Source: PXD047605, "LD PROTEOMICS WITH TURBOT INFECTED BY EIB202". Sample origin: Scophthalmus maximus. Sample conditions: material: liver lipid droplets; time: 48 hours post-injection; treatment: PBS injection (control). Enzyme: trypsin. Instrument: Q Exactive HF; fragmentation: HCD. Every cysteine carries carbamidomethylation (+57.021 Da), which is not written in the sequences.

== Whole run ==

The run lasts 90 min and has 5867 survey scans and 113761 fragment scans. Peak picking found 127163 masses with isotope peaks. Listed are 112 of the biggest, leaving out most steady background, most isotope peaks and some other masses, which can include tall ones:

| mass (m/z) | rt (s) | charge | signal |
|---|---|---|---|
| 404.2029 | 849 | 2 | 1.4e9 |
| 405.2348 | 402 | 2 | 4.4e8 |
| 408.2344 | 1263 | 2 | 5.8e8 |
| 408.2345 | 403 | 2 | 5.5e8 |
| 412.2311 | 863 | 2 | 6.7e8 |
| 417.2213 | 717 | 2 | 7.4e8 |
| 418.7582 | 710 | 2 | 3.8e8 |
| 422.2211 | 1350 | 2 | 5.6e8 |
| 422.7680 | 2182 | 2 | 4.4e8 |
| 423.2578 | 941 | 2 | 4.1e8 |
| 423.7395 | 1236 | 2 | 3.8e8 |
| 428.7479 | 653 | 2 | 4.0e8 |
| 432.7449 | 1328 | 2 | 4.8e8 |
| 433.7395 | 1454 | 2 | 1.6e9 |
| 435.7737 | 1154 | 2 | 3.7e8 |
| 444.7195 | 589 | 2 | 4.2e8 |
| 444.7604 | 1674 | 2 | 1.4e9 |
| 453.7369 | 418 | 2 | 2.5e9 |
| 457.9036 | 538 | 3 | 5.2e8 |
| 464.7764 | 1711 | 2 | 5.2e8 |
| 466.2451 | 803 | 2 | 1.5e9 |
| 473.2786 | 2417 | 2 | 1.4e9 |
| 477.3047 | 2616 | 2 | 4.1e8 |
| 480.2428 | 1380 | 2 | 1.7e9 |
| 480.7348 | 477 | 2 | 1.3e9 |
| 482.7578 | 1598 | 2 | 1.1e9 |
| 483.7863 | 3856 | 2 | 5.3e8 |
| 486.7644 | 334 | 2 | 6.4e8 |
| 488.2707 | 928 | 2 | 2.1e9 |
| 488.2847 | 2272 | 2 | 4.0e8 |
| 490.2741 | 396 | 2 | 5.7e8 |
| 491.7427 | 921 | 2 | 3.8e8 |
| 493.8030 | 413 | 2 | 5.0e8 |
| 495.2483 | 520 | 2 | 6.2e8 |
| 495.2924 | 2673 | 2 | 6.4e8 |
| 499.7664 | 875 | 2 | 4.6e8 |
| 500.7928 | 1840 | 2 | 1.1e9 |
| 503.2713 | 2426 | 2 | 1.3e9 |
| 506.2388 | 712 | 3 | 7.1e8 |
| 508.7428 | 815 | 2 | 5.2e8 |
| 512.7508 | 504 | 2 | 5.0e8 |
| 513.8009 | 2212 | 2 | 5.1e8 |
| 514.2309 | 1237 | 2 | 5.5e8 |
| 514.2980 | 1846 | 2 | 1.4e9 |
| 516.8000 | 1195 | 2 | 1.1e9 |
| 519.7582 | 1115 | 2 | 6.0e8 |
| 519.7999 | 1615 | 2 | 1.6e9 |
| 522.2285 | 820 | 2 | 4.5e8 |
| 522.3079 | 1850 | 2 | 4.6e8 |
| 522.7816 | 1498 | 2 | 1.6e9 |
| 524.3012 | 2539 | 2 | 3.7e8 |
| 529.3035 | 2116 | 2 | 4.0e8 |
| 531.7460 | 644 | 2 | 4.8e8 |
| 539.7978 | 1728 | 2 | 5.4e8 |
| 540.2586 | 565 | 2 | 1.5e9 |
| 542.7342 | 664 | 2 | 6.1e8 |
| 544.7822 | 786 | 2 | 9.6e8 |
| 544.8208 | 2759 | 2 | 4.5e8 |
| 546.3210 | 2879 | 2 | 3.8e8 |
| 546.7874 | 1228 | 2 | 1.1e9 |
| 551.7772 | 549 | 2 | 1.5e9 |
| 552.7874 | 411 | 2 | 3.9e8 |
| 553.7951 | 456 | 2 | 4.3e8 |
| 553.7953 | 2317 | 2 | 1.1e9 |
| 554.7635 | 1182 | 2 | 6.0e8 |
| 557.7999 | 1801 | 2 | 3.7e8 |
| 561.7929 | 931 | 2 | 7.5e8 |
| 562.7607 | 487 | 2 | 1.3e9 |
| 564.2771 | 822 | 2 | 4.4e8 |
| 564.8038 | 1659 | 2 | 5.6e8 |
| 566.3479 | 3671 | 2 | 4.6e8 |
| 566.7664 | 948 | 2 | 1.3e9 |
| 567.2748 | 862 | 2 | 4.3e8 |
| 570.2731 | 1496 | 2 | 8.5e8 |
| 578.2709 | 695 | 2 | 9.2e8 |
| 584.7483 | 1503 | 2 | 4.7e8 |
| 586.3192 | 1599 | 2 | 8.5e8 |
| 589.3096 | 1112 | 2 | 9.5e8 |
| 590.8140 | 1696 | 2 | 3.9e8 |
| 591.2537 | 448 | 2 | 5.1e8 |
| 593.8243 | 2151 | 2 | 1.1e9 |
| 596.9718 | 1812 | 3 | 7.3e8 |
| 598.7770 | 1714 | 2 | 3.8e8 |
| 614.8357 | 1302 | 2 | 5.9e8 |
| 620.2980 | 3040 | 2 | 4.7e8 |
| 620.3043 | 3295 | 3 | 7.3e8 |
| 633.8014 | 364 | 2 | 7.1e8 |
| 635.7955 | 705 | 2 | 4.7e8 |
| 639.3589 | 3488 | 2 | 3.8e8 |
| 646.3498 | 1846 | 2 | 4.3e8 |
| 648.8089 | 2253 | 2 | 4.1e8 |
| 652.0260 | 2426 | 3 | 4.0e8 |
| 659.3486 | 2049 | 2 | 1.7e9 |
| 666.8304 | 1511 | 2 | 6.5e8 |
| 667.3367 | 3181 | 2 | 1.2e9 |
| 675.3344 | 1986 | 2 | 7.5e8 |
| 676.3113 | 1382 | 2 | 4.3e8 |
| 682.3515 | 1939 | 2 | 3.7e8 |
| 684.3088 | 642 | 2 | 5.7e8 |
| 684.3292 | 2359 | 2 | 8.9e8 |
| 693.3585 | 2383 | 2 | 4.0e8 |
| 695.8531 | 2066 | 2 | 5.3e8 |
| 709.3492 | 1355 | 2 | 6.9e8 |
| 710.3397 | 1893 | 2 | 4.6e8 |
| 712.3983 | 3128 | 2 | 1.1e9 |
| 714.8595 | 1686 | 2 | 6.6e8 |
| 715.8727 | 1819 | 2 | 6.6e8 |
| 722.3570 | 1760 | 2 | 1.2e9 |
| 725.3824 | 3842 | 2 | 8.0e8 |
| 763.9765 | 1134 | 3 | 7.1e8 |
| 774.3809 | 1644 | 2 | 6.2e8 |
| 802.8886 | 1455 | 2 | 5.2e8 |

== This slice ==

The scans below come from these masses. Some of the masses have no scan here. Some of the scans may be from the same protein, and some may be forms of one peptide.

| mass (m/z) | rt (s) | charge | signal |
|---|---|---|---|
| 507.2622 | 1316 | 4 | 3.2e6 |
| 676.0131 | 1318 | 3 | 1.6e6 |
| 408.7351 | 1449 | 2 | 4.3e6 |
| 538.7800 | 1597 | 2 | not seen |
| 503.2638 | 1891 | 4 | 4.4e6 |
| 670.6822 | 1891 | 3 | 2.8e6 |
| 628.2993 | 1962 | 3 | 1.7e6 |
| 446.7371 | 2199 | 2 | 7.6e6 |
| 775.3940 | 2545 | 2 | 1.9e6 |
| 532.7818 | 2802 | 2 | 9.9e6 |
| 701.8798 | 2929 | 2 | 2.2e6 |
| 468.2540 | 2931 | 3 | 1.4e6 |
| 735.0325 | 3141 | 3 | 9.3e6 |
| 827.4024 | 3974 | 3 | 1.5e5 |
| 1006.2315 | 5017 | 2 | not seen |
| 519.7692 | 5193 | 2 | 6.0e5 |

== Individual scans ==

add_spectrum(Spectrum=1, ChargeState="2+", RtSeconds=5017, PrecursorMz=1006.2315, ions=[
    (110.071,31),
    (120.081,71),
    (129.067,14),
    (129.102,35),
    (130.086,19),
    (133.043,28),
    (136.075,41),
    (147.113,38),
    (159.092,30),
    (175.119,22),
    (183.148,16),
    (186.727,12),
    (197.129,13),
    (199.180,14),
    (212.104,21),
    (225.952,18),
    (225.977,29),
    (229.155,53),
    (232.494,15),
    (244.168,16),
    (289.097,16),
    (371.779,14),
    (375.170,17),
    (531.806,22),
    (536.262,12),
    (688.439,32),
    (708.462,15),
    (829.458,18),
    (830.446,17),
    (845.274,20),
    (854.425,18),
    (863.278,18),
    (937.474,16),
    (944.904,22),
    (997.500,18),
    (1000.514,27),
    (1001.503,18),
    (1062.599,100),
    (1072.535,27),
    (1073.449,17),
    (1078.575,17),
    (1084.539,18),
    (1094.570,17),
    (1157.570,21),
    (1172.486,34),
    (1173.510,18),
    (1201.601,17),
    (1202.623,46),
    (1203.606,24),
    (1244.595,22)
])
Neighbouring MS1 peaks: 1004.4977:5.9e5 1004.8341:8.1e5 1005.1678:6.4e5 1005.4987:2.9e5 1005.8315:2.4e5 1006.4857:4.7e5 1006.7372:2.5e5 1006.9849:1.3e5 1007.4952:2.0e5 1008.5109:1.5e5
Best candidate: no confident match

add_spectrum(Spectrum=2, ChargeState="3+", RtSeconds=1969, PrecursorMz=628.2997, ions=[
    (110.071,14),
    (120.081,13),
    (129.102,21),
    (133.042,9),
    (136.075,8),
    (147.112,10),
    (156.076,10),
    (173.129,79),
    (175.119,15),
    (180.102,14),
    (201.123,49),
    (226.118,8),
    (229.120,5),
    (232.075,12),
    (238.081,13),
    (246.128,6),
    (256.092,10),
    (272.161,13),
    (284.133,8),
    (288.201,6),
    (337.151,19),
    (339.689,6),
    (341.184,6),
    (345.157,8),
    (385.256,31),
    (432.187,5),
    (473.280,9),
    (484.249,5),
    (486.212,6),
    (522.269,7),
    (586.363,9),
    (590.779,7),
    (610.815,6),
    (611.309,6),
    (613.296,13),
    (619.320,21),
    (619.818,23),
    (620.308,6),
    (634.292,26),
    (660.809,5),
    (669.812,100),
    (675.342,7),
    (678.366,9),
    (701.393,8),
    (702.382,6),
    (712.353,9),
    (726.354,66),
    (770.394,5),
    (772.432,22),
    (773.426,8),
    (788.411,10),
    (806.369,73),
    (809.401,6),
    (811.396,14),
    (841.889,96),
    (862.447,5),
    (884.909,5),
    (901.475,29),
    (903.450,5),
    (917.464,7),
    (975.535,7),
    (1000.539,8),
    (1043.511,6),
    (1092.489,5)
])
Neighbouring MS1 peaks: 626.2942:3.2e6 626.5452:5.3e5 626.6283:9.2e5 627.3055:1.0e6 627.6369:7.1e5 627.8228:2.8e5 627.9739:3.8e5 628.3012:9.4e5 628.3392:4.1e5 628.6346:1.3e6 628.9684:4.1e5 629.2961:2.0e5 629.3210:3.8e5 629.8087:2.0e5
Best candidate: SLACIASSNWDRPYSR 99%
From: Glycine cleavage system P protein (gldc, A0A6A4SPW0)
Annotation:
mz,ion
175.12,y1 +R
522.27,y4 +PYS
678.37,y5 +R
339.69,y5(2+)
590.78,y9(2+)
634.29,y10(2+) +S
669.81,y11(2+) +A
726.35,y12(2+) +I
806.37,y13(2+) +C
841.89,y14(2+) +A
201.12,b2 +SL
272.16,b3 +A
432.19,b4 +C
660.81,y11-H2O(2+)
173.13,a2
232.08,internal-AC
345.16,internal-LAC
133.04,imm(C(cam))
136.08,imm(Y)

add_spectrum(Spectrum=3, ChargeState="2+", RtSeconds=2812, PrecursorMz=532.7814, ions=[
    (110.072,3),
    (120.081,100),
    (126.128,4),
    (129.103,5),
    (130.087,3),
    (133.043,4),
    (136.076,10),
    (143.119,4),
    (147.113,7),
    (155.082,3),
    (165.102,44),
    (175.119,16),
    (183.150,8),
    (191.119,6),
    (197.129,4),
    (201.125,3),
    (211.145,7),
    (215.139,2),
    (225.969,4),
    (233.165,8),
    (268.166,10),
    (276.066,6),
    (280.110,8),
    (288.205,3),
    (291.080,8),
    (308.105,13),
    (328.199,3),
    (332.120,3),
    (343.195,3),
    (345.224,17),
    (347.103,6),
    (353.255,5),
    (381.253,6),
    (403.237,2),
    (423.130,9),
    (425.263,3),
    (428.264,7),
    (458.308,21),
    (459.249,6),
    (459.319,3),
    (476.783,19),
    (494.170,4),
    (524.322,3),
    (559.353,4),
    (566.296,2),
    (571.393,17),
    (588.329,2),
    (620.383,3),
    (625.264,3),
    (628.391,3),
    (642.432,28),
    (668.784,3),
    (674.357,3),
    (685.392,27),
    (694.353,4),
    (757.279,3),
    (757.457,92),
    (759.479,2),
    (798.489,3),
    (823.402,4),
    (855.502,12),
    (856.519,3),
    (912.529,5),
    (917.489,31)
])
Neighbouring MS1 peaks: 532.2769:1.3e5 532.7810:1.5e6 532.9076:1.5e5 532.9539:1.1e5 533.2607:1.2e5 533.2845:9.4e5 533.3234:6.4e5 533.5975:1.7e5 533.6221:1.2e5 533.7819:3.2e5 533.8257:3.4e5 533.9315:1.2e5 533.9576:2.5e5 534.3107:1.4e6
Best candidate: FCDALLGIR 99%
From: Glycine cleavage system P protein (gldc, A0A6A4SPW0)
Annotation:
mz,ion
175.12,y1 +R
288.21,y2 +I
345.22,y3 +G
458.31,y4 +L
571.39,y5 +L
642.43,y6 +A
757.46,y7 +D
917.49,y8 +C
459.25,y8(2+)
308.11,b2 +FC
423.13,b3 +D
494.17,b4 +A
328.20,y3-NH3
280.11,a2
276.07,internal-CD
347.10,internal-CDA
120.08,imm(F)
133.04,imm(C(cam))

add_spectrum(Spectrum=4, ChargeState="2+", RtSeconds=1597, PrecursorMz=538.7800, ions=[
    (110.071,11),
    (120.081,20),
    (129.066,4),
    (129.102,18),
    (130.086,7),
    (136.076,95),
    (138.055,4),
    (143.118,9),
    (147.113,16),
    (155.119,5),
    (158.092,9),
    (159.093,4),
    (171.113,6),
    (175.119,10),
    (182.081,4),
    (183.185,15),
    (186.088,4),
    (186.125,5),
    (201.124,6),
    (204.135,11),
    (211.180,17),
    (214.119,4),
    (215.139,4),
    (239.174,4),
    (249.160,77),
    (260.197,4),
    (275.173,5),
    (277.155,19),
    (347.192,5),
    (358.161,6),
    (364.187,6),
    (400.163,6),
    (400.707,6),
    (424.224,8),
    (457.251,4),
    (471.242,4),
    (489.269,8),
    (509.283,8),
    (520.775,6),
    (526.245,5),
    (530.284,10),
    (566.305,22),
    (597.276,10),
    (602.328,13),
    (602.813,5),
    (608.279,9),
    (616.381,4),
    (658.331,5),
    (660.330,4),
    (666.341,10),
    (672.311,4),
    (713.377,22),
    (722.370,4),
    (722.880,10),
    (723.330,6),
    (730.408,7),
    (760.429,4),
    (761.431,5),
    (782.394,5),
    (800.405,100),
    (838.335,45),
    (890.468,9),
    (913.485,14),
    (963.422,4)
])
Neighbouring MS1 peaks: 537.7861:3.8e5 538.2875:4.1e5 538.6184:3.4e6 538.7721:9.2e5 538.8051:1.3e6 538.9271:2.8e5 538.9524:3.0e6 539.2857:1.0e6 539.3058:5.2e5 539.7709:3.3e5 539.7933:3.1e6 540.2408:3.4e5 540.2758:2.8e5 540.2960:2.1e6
Best candidate: not identified

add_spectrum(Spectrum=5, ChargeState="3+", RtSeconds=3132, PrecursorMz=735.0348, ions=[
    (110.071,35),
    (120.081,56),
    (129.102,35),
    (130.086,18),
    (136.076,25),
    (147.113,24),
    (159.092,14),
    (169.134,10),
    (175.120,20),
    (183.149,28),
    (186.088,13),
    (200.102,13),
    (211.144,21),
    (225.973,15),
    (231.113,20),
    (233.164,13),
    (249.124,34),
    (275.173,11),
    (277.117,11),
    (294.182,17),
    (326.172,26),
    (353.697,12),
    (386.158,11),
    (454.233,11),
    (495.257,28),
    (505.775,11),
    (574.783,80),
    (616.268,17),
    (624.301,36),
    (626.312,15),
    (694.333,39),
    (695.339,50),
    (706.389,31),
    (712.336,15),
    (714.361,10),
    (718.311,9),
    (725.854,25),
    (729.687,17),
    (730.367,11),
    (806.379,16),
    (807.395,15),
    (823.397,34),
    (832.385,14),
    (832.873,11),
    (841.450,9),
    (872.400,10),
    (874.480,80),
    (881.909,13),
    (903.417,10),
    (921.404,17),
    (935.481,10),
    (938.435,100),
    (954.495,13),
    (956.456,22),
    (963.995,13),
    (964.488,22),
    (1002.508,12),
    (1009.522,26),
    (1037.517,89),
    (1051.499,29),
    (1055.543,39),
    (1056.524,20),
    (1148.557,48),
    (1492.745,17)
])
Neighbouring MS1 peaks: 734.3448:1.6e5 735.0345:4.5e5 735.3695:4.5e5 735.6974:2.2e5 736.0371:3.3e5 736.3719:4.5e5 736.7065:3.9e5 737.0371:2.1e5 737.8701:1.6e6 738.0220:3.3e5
Best candidate: EFANIHPFVPLDQAEGYQK 99%
From: Glycine cleavage system P protein (gldc, A0A6A4SPW0)
Annotation:
mz,ion
147.11,y1 +K
275.17,y2 +Q
495.26,y4 +GY
624.30,y5 +E
695.34,y6 +A
823.40,y7 +Q
938.44,y8 +D
1051.50,y9 +L
1148.56,y10 +P
574.78,y10(2+)
964.00,y17(2+)
1037.52,y18(2+) +F
277.12,b2 +EF
712.34,b6
956.46,b8 +PF
1055.54,b9 +V
129.10,y1-H2O
130.09,y1-NH3
806.38,y7-NH3
921.40,y8-NH3
694.33,b6-H2O
249.12,a2
183.15,internal-PL-CO
186.09,internal-AN
200.10,internal-QA
211.14,internal-PL
326.17,internal-PLD
454.23,internal-PLDQ
110.07,imm(H)
120.08,imm(F)
136.08,imm(Y)
964.49,y17(2+) M+1

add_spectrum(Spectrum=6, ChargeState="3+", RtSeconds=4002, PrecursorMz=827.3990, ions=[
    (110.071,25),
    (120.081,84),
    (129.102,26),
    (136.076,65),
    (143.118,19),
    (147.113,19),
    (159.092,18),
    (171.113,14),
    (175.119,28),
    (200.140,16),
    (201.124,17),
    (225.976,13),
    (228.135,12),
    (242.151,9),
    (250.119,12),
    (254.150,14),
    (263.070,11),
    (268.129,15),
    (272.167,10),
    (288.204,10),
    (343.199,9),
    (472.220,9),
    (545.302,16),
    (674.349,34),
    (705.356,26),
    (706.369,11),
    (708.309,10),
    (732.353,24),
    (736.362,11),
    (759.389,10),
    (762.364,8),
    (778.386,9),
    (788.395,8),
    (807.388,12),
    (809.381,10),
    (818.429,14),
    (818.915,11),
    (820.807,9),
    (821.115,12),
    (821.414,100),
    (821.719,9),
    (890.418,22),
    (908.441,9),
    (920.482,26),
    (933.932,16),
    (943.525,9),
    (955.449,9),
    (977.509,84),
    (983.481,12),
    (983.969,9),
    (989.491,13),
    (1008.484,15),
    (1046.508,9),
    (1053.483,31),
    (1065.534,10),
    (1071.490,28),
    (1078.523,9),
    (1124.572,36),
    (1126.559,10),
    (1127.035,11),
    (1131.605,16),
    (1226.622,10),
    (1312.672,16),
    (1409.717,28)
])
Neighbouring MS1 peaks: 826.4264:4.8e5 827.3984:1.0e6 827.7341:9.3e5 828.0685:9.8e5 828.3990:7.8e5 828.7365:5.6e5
Best candidate: ASLAAM[+15.9949]M[+15.9949]VTYPSTFGVFEEQIR 99%
From: Glycine cleavage system P protein (gldc, A0A6A4SPW0)
Annotation:
mz,ion
175.12,y1 +R
288.20,y2 +I
545.30,y4 +EQ
674.35,y5 +E
821.41,y6 +F
920.48,y7 +V
977.51,y8 +G
1124.57,y9 +F
1312.67,y11 +ST
1409.72,y12 +P
705.36,y12(2+)
343.20,b4
708.31,b7 +AM[+15.9949]M[+15.9949]
807.39,b8 +V
1071.49,b10 +TY
778.39,y13-NH3(2+)
254.15,b3-H2O
890.42,b9-H2O
1053.48,b10-H2O
821.72,prec-NH3(3+)
201.12,internal-SL
242.15,internal-QI
120.08,imm(F)
136.08,imm(Y)

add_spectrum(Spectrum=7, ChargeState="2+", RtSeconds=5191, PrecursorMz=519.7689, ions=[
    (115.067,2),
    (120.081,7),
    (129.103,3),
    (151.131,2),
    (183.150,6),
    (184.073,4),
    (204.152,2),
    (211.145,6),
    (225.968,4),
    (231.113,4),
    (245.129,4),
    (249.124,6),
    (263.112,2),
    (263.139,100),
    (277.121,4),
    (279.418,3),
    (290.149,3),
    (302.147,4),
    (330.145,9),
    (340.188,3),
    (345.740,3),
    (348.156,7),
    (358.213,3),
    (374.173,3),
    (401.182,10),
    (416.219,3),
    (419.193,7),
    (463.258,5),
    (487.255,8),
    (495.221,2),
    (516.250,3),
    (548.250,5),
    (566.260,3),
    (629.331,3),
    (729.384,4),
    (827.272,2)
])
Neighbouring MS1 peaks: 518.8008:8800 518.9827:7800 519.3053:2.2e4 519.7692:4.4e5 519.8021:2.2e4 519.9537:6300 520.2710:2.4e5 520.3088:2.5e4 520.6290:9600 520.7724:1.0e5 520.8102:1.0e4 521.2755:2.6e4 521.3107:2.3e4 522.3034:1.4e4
Best candidate: EFAAFPLPF 99%
From: Glycine cleavage system P protein (gldc, A0A6A4SPW0)
Annotation:
mz,ion
263.14,y2 +PF
277.12,b2 +EF
348.16,b3 +A
419.19,b4 +A
566.26,b5 +F
245.13,y2-H2O
358.21,y3-H2O
330.15,b3-H2O
401.18,b4-H2O
548.25,b5-H2O
249.12,a2
183.15,internal-PL-CO
211.15,internal-PL
290.15,internal-FAA
120.08,imm(F)

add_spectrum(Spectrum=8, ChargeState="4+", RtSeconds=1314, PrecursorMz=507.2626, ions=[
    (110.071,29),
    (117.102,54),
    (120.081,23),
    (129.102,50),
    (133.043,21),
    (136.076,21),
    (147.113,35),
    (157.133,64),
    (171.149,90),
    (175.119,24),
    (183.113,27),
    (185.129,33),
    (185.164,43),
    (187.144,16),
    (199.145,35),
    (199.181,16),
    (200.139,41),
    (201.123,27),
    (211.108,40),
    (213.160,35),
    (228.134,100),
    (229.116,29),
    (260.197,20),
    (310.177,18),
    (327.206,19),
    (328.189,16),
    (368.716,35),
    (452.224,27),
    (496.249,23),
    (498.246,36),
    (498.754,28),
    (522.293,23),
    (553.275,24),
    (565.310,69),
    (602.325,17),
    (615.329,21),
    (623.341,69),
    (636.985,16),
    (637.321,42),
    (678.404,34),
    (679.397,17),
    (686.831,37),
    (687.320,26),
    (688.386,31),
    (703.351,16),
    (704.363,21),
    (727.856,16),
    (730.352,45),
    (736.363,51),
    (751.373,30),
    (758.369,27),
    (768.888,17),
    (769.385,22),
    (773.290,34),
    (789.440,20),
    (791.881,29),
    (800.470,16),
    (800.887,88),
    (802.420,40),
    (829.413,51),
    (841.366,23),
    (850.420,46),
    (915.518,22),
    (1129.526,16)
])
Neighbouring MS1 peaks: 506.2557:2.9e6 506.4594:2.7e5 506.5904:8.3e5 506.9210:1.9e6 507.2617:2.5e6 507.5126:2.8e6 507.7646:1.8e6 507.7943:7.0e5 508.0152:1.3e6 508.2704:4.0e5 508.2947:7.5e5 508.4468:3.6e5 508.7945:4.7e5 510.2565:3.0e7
Best candidate: VQVVEVDKDGNIDM[+15.9949]AHLK 99%
From: Glycine cleavage system P protein (gldc, A0A6A4SPW0)
Annotation:
mz,ion
147.11,y1 +K
260.20,y2 +L
615.33,y5 +M[+15.9949]AH
730.35,y6 +D
1129.53,y10
686.83,y12(2+) +DK
736.36,y13(2+) +V
800.89,y14(2+) +E
850.42,y15(2+) +V
228.13,b2 +VQ
327.21,b3 +V
129.10,y1-H2O
498.75,y9-H2O(2+)
704.36,y13-CH4SO(2+)
727.86,y13-NH3(2+)
768.89,y14-CH4SO(2+)
791.88,y14-H2O(2+)
211.11,b2-NH3
310.18,b3-NH3
200.14,a2
328.19,internal-VVE
110.07,imm(H)
769.39,y14-CH4SO(2+) M+1

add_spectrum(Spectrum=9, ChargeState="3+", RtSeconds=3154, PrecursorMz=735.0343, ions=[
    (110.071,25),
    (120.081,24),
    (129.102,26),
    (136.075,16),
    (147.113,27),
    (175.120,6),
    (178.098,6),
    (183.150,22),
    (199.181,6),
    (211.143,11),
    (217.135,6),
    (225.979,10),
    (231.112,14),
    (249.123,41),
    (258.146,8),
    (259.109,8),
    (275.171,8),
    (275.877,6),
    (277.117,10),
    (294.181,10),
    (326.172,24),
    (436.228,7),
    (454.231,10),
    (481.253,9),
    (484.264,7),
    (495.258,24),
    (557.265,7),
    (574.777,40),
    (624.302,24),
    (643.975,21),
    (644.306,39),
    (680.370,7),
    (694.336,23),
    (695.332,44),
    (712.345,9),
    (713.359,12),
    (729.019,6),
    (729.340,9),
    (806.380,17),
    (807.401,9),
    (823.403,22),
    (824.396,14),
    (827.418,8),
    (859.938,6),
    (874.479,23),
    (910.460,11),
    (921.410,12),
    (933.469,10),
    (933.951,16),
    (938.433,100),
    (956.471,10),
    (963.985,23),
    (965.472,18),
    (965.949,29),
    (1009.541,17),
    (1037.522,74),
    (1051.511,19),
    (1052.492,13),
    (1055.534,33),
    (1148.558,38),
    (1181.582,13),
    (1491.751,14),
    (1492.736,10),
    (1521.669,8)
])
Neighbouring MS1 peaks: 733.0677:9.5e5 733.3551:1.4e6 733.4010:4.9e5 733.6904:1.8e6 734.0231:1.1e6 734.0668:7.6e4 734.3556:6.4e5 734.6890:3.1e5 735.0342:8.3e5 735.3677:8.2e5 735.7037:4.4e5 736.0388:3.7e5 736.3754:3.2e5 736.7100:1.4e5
Same precursor as scan 5 and at about the same time. Shared peaks include scan 5's y6, y7, y8, y9, y10, y10(2+), y17(2+) and y18(2+).
Best candidate: EFANIHPFVPLDQAEGYQK 99%
From: Glycine cleavage system P protein (gldc, A0A6A4SPW0)
Annotation:
mz,ion
147.11,y1 +K
275.17,y2 +Q
495.26,y4 +GY
624.30,y5 +E
695.33,y6 +A
823.40,y7 +Q
938.43,y8 +D
1051.51,y9 +L
1148.56,y10 +P
574.78,y10(2+)
1491.75,y13 +PFV
963.99,y17(2+)
1037.52,y18(2+) +F
277.12,b2 +EF
712.35,b6
956.47,b8 +PF
1055.53,b9 +V
129.10,y1-H2O
258.15,y2-NH3
806.38,y7-NH3
921.41,y8-NH3
259.11,b2-H2O
557.27,b5-H2O
694.34,b6-H2O
249.12,a2
729.02,prec-H2O(3+)
183.15,internal-PL-CO
211.14,internal-PL
326.17,internal-PLD
436.23,internal-ANIH
454.23,internal-PLDQ
481.25,internal-HPFV
110.07,imm(H)
120.08,imm(F)
136.08,imm(Y)

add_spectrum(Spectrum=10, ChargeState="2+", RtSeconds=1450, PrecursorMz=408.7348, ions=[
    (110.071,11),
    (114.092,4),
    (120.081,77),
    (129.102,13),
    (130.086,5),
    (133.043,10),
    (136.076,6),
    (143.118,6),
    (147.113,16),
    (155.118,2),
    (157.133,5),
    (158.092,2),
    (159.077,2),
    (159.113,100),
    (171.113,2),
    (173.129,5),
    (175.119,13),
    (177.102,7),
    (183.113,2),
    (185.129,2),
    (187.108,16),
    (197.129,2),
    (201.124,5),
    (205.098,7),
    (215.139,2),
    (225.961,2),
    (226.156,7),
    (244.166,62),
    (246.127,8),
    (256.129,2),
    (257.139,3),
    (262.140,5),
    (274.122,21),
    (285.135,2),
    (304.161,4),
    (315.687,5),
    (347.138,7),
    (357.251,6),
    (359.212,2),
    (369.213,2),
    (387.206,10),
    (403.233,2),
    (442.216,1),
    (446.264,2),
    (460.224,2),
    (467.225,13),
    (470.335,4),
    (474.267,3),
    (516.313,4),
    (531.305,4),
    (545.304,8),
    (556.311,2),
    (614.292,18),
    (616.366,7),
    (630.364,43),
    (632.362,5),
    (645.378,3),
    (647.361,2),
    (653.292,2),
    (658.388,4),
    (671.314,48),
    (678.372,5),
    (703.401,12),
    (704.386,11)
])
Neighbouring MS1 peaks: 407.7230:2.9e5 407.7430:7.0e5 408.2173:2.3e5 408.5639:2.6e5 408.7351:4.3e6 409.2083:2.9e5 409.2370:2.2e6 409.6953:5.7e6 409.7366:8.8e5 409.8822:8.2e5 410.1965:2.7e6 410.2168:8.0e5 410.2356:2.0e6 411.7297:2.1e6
Best candidate: SVCLIPK 99%
From: Glycine cleavage system P protein (gldc, A0A6A4SPW0)
Annotation:
mz,ion
147.11,y1 +K
244.17,y2 +P
357.25,y3 +I
470.34,y4 +L
630.36,y5 +C
315.69,y5(2+)
187.11,b2 +SV
347.14,b3 +C
460.22,b4 +L
129.10,y1-H2O
130.09,y1-NH3
226.16,y2-H2O
442.22,b4-H2O
159.11,a2
246.13,internal-CL-CO
274.12,internal-CL
387.21,internal-CLI
133.04,imm(C(cam))

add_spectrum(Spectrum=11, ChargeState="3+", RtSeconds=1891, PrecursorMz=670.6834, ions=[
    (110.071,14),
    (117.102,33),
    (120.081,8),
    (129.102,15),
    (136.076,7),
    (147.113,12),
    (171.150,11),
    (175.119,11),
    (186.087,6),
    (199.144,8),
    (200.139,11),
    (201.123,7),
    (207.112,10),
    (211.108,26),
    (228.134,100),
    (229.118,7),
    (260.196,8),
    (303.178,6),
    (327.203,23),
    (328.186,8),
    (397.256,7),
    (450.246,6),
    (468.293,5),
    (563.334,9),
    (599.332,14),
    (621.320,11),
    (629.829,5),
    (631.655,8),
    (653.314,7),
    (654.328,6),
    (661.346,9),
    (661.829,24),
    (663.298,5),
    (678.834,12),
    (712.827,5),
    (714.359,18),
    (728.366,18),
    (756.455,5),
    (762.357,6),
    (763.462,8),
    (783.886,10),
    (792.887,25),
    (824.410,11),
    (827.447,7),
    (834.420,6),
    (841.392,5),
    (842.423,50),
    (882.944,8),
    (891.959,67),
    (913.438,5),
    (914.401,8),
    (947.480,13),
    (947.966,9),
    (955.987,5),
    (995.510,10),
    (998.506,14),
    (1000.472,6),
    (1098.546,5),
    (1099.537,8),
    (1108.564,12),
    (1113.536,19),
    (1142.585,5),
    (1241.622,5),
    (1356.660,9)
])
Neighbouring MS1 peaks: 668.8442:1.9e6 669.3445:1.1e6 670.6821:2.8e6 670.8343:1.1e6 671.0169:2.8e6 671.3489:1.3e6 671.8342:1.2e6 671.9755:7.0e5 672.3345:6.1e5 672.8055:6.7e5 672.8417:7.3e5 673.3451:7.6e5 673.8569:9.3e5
Compared with scan 8, this peptide measures about 15.99 Da lighter. Recurring here: that scan's b2, b3, y1 and y2. Moved by the same mass, divided by the ion's charge: scan 8's y5 to 599.33, y6 to 714.36, y10 to 1113.54, y12(2+) to 678.83, y13(2+) to 728.37.
Best candidate: VQVVEVDKDGNIDMAHLK 99%
From: Glycine cleavage system P protein (gldc, A0A6A4SPW0)
Annotation:
mz,ion
147.11,y1 +K
260.20,y2 +L
397.26,y3 +H
468.29,y4 +A
599.33,y5 +M
714.36,y6 +D
827.45,y7 +I
998.51,y9 +GN
1113.54,y10 +D
1241.62,y11 +K
621.32,y11(2+)
1356.66,y12 +D
678.83,y12(2+)
728.37,y13(2+) +V
792.89,y14(2+) +E
842.42,y15(2+) +V
891.96,y16(2+) +V
955.99,y17(2+) +Q
228.13,b2 +VQ
327.20,b3 +V
129.10,y1-H2O
783.89,y14-H2O(2+)
882.94,y16-H2O(2+)
947.48,y17-NH3(2+)
211.11,b2-NH3
995.51,b9-NH3
200.14,a2
171.15,internal-VV-CO
199.14,internal-VV
201.12,internal-VE-CO
229.12,internal-VE
328.19,internal-VVE
110.07,imm(H)

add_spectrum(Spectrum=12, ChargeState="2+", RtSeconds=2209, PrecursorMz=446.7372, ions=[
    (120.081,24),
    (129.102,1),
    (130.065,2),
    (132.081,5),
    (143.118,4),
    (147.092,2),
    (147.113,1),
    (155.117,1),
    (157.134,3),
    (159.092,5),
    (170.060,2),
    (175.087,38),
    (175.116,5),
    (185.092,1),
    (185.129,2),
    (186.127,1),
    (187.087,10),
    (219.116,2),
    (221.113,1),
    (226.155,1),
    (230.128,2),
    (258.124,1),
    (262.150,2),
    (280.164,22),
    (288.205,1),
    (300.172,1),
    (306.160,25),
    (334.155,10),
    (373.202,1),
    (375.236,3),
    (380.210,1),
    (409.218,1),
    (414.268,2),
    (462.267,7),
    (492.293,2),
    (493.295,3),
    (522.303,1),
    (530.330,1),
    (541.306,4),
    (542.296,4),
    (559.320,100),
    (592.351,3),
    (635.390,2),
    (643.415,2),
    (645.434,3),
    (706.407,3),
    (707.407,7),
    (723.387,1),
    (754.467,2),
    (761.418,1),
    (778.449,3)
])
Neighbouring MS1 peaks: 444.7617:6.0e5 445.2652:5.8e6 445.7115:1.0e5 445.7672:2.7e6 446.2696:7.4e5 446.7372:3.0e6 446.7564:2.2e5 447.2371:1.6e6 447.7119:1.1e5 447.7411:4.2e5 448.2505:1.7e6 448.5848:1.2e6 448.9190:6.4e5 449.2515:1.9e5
Best candidate: FWPSISR 99%
From: Glycine cleavage system P protein (gldc, A0A6A4SPW0)
Annotation:
mz,ion
262.15,y2 +SR
375.24,y3 +I
462.27,y4 +S
559.32,y5 +P
280.16,y5(2+)
373.20,y6(2+) +W
334.16,b2 +FW
541.31,y5-H2O
542.30,y5-NH3
306.16,a2
185.09,internal-PS
120.08,imm(F)
159.09,imm(W)

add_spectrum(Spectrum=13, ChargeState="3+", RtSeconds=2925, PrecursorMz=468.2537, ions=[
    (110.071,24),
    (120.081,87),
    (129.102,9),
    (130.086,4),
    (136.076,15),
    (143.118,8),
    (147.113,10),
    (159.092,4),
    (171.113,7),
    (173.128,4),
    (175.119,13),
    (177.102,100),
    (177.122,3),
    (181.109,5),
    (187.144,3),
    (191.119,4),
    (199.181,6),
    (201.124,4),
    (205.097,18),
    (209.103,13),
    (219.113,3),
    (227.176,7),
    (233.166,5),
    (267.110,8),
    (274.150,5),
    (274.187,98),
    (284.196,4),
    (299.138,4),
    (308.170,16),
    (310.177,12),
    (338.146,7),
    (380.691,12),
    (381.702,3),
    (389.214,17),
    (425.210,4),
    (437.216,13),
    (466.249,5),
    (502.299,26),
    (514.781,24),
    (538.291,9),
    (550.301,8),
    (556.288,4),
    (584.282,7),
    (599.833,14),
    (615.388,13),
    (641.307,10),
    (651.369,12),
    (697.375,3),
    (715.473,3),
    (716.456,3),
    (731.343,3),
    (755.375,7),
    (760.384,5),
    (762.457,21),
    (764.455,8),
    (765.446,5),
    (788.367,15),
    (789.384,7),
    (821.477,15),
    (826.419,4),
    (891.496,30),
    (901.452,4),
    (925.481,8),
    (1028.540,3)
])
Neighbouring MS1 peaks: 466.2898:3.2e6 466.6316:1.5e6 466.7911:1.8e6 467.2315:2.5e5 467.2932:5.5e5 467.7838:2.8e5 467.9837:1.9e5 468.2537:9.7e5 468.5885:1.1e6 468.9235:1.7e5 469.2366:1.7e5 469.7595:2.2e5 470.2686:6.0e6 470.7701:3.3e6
Best candidate: GFVAHEFILDVR 99%
From: Glycine cleavage system P protein (gldc, A0A6A4SPW0)
Annotation:
mz,ion
175.12,y1 +R
274.19,y2 +V
389.21,y3 +D
502.30,y4 +L
615.39,y5 +I
762.46,y6 +F
891.50,y7 +E
1028.54,y8 +H
514.78,y8(2+)
550.30,y9(2+) +A
599.83,y10(2+) +V
205.10,b2 +GF
641.31,b6
788.37,b7 +F
901.45,b8 +I
556.29,b10-H2O(2+)
177.10,a2
760.38,a7
143.12,internal-VA-CO
171.11,internal-VA
181.11,internal-AH-CO
199.18,internal-IL-CO
209.10,internal-AH
227.18,internal-IL
267.11,internal-HE
308.17,internal-VAH
338.15,internal-AHE
437.22,internal-VAHE
110.07,imm(H)
120.08,imm(F)

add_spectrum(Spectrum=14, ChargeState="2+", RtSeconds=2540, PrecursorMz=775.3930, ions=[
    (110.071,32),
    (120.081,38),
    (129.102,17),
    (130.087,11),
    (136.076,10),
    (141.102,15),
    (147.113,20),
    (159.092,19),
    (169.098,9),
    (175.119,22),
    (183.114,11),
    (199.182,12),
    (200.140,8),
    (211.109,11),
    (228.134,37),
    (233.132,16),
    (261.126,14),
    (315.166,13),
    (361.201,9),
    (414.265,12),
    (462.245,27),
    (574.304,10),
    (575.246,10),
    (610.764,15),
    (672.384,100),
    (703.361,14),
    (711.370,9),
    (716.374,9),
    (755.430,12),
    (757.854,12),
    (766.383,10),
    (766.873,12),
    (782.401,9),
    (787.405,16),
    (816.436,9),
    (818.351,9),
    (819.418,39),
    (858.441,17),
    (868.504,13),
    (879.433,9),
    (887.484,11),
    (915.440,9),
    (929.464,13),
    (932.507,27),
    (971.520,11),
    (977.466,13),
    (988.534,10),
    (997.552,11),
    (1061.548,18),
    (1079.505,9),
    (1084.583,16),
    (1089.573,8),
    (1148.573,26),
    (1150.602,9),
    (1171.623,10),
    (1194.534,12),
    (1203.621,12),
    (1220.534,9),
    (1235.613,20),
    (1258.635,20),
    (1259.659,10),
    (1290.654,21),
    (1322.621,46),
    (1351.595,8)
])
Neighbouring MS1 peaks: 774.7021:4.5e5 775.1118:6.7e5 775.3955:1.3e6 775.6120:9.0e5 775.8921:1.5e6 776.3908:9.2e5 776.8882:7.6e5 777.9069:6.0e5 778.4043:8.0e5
Best candidate: LNSSSELM[+15.9949]PITWR 90%
From: Glycine cleavage system P protein (gldc, A0A6A4SPW0)
Annotation:
mz,ion
175.12,y1 +R
361.20,y2 +W
462.25,y3 +T
672.38,y5 +PI
819.42,y6 +M[+15.9949]
932.51,y7 +L
1061.55,y8 +E
1148.57,y9 +S
1235.61,y10 +S
1322.62,y11 +S
228.13,b2 +LN
315.17,b3 +S
868.50,y7-CH4SO
997.55,y8-CH4SO
1084.58,y9-CH4SO
1258.64,y11-CH4SO
211.11,b2-NH3
200.14,a2
766.38,prec-H2O(2+)
766.87,prec-NH3(2+)
233.13,internal-LM[+15.9949]-CO
261.13,internal-LM[+15.9949]
159.09,imm(W)

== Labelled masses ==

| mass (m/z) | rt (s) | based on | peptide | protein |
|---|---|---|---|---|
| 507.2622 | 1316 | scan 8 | VQVVEVDKDGNIDM[+15.9949]AHLK | gldc |
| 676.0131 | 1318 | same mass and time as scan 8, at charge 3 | VQVVEVDKDGNIDM[+15.9949]AHLK | gldc |
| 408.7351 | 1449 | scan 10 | SVCLIPK | gldc |
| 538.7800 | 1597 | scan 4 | unassigned | - |
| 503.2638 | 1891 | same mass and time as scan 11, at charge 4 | VQVVEVDKDGNIDMAHLK | gldc |
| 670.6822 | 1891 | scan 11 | VQVVEVDKDGNIDMAHLK | gldc |
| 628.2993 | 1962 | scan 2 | SLACIASSNWDRPYSR | gldc |
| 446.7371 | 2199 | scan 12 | FWPSISR | gldc |
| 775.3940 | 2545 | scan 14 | LNSSSELM[+15.9949]PITWR | gldc |
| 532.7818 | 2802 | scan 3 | FCDALLGIR | gldc |
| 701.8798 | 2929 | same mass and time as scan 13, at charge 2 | GFVAHEFILDVR | gldc |
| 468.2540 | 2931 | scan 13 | GFVAHEFILDVR | gldc |
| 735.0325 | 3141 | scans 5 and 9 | EFANIHPFVPLDQAEGYQK | gldc |
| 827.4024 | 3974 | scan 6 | ASLAAM[+15.9949]M[+15.9949]VTYPSTFGVFEEQIR | gldc |
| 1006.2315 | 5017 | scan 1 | unassigned | - |
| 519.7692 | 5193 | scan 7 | EFAAFPLPF | gldc |

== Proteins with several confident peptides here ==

- Scans 2, 3, 5, 6, 7, 8, 9, 10, 11, 12, 13 and 14: 10 peptides of Glycine cleavage system P protein (gldc, A0A6A4SPW0). These scans cover residues 577-608, 657-663, 680-697, 705-726, 872-883, 934-942, 966-990 and 997-1003 of its 1034 residues.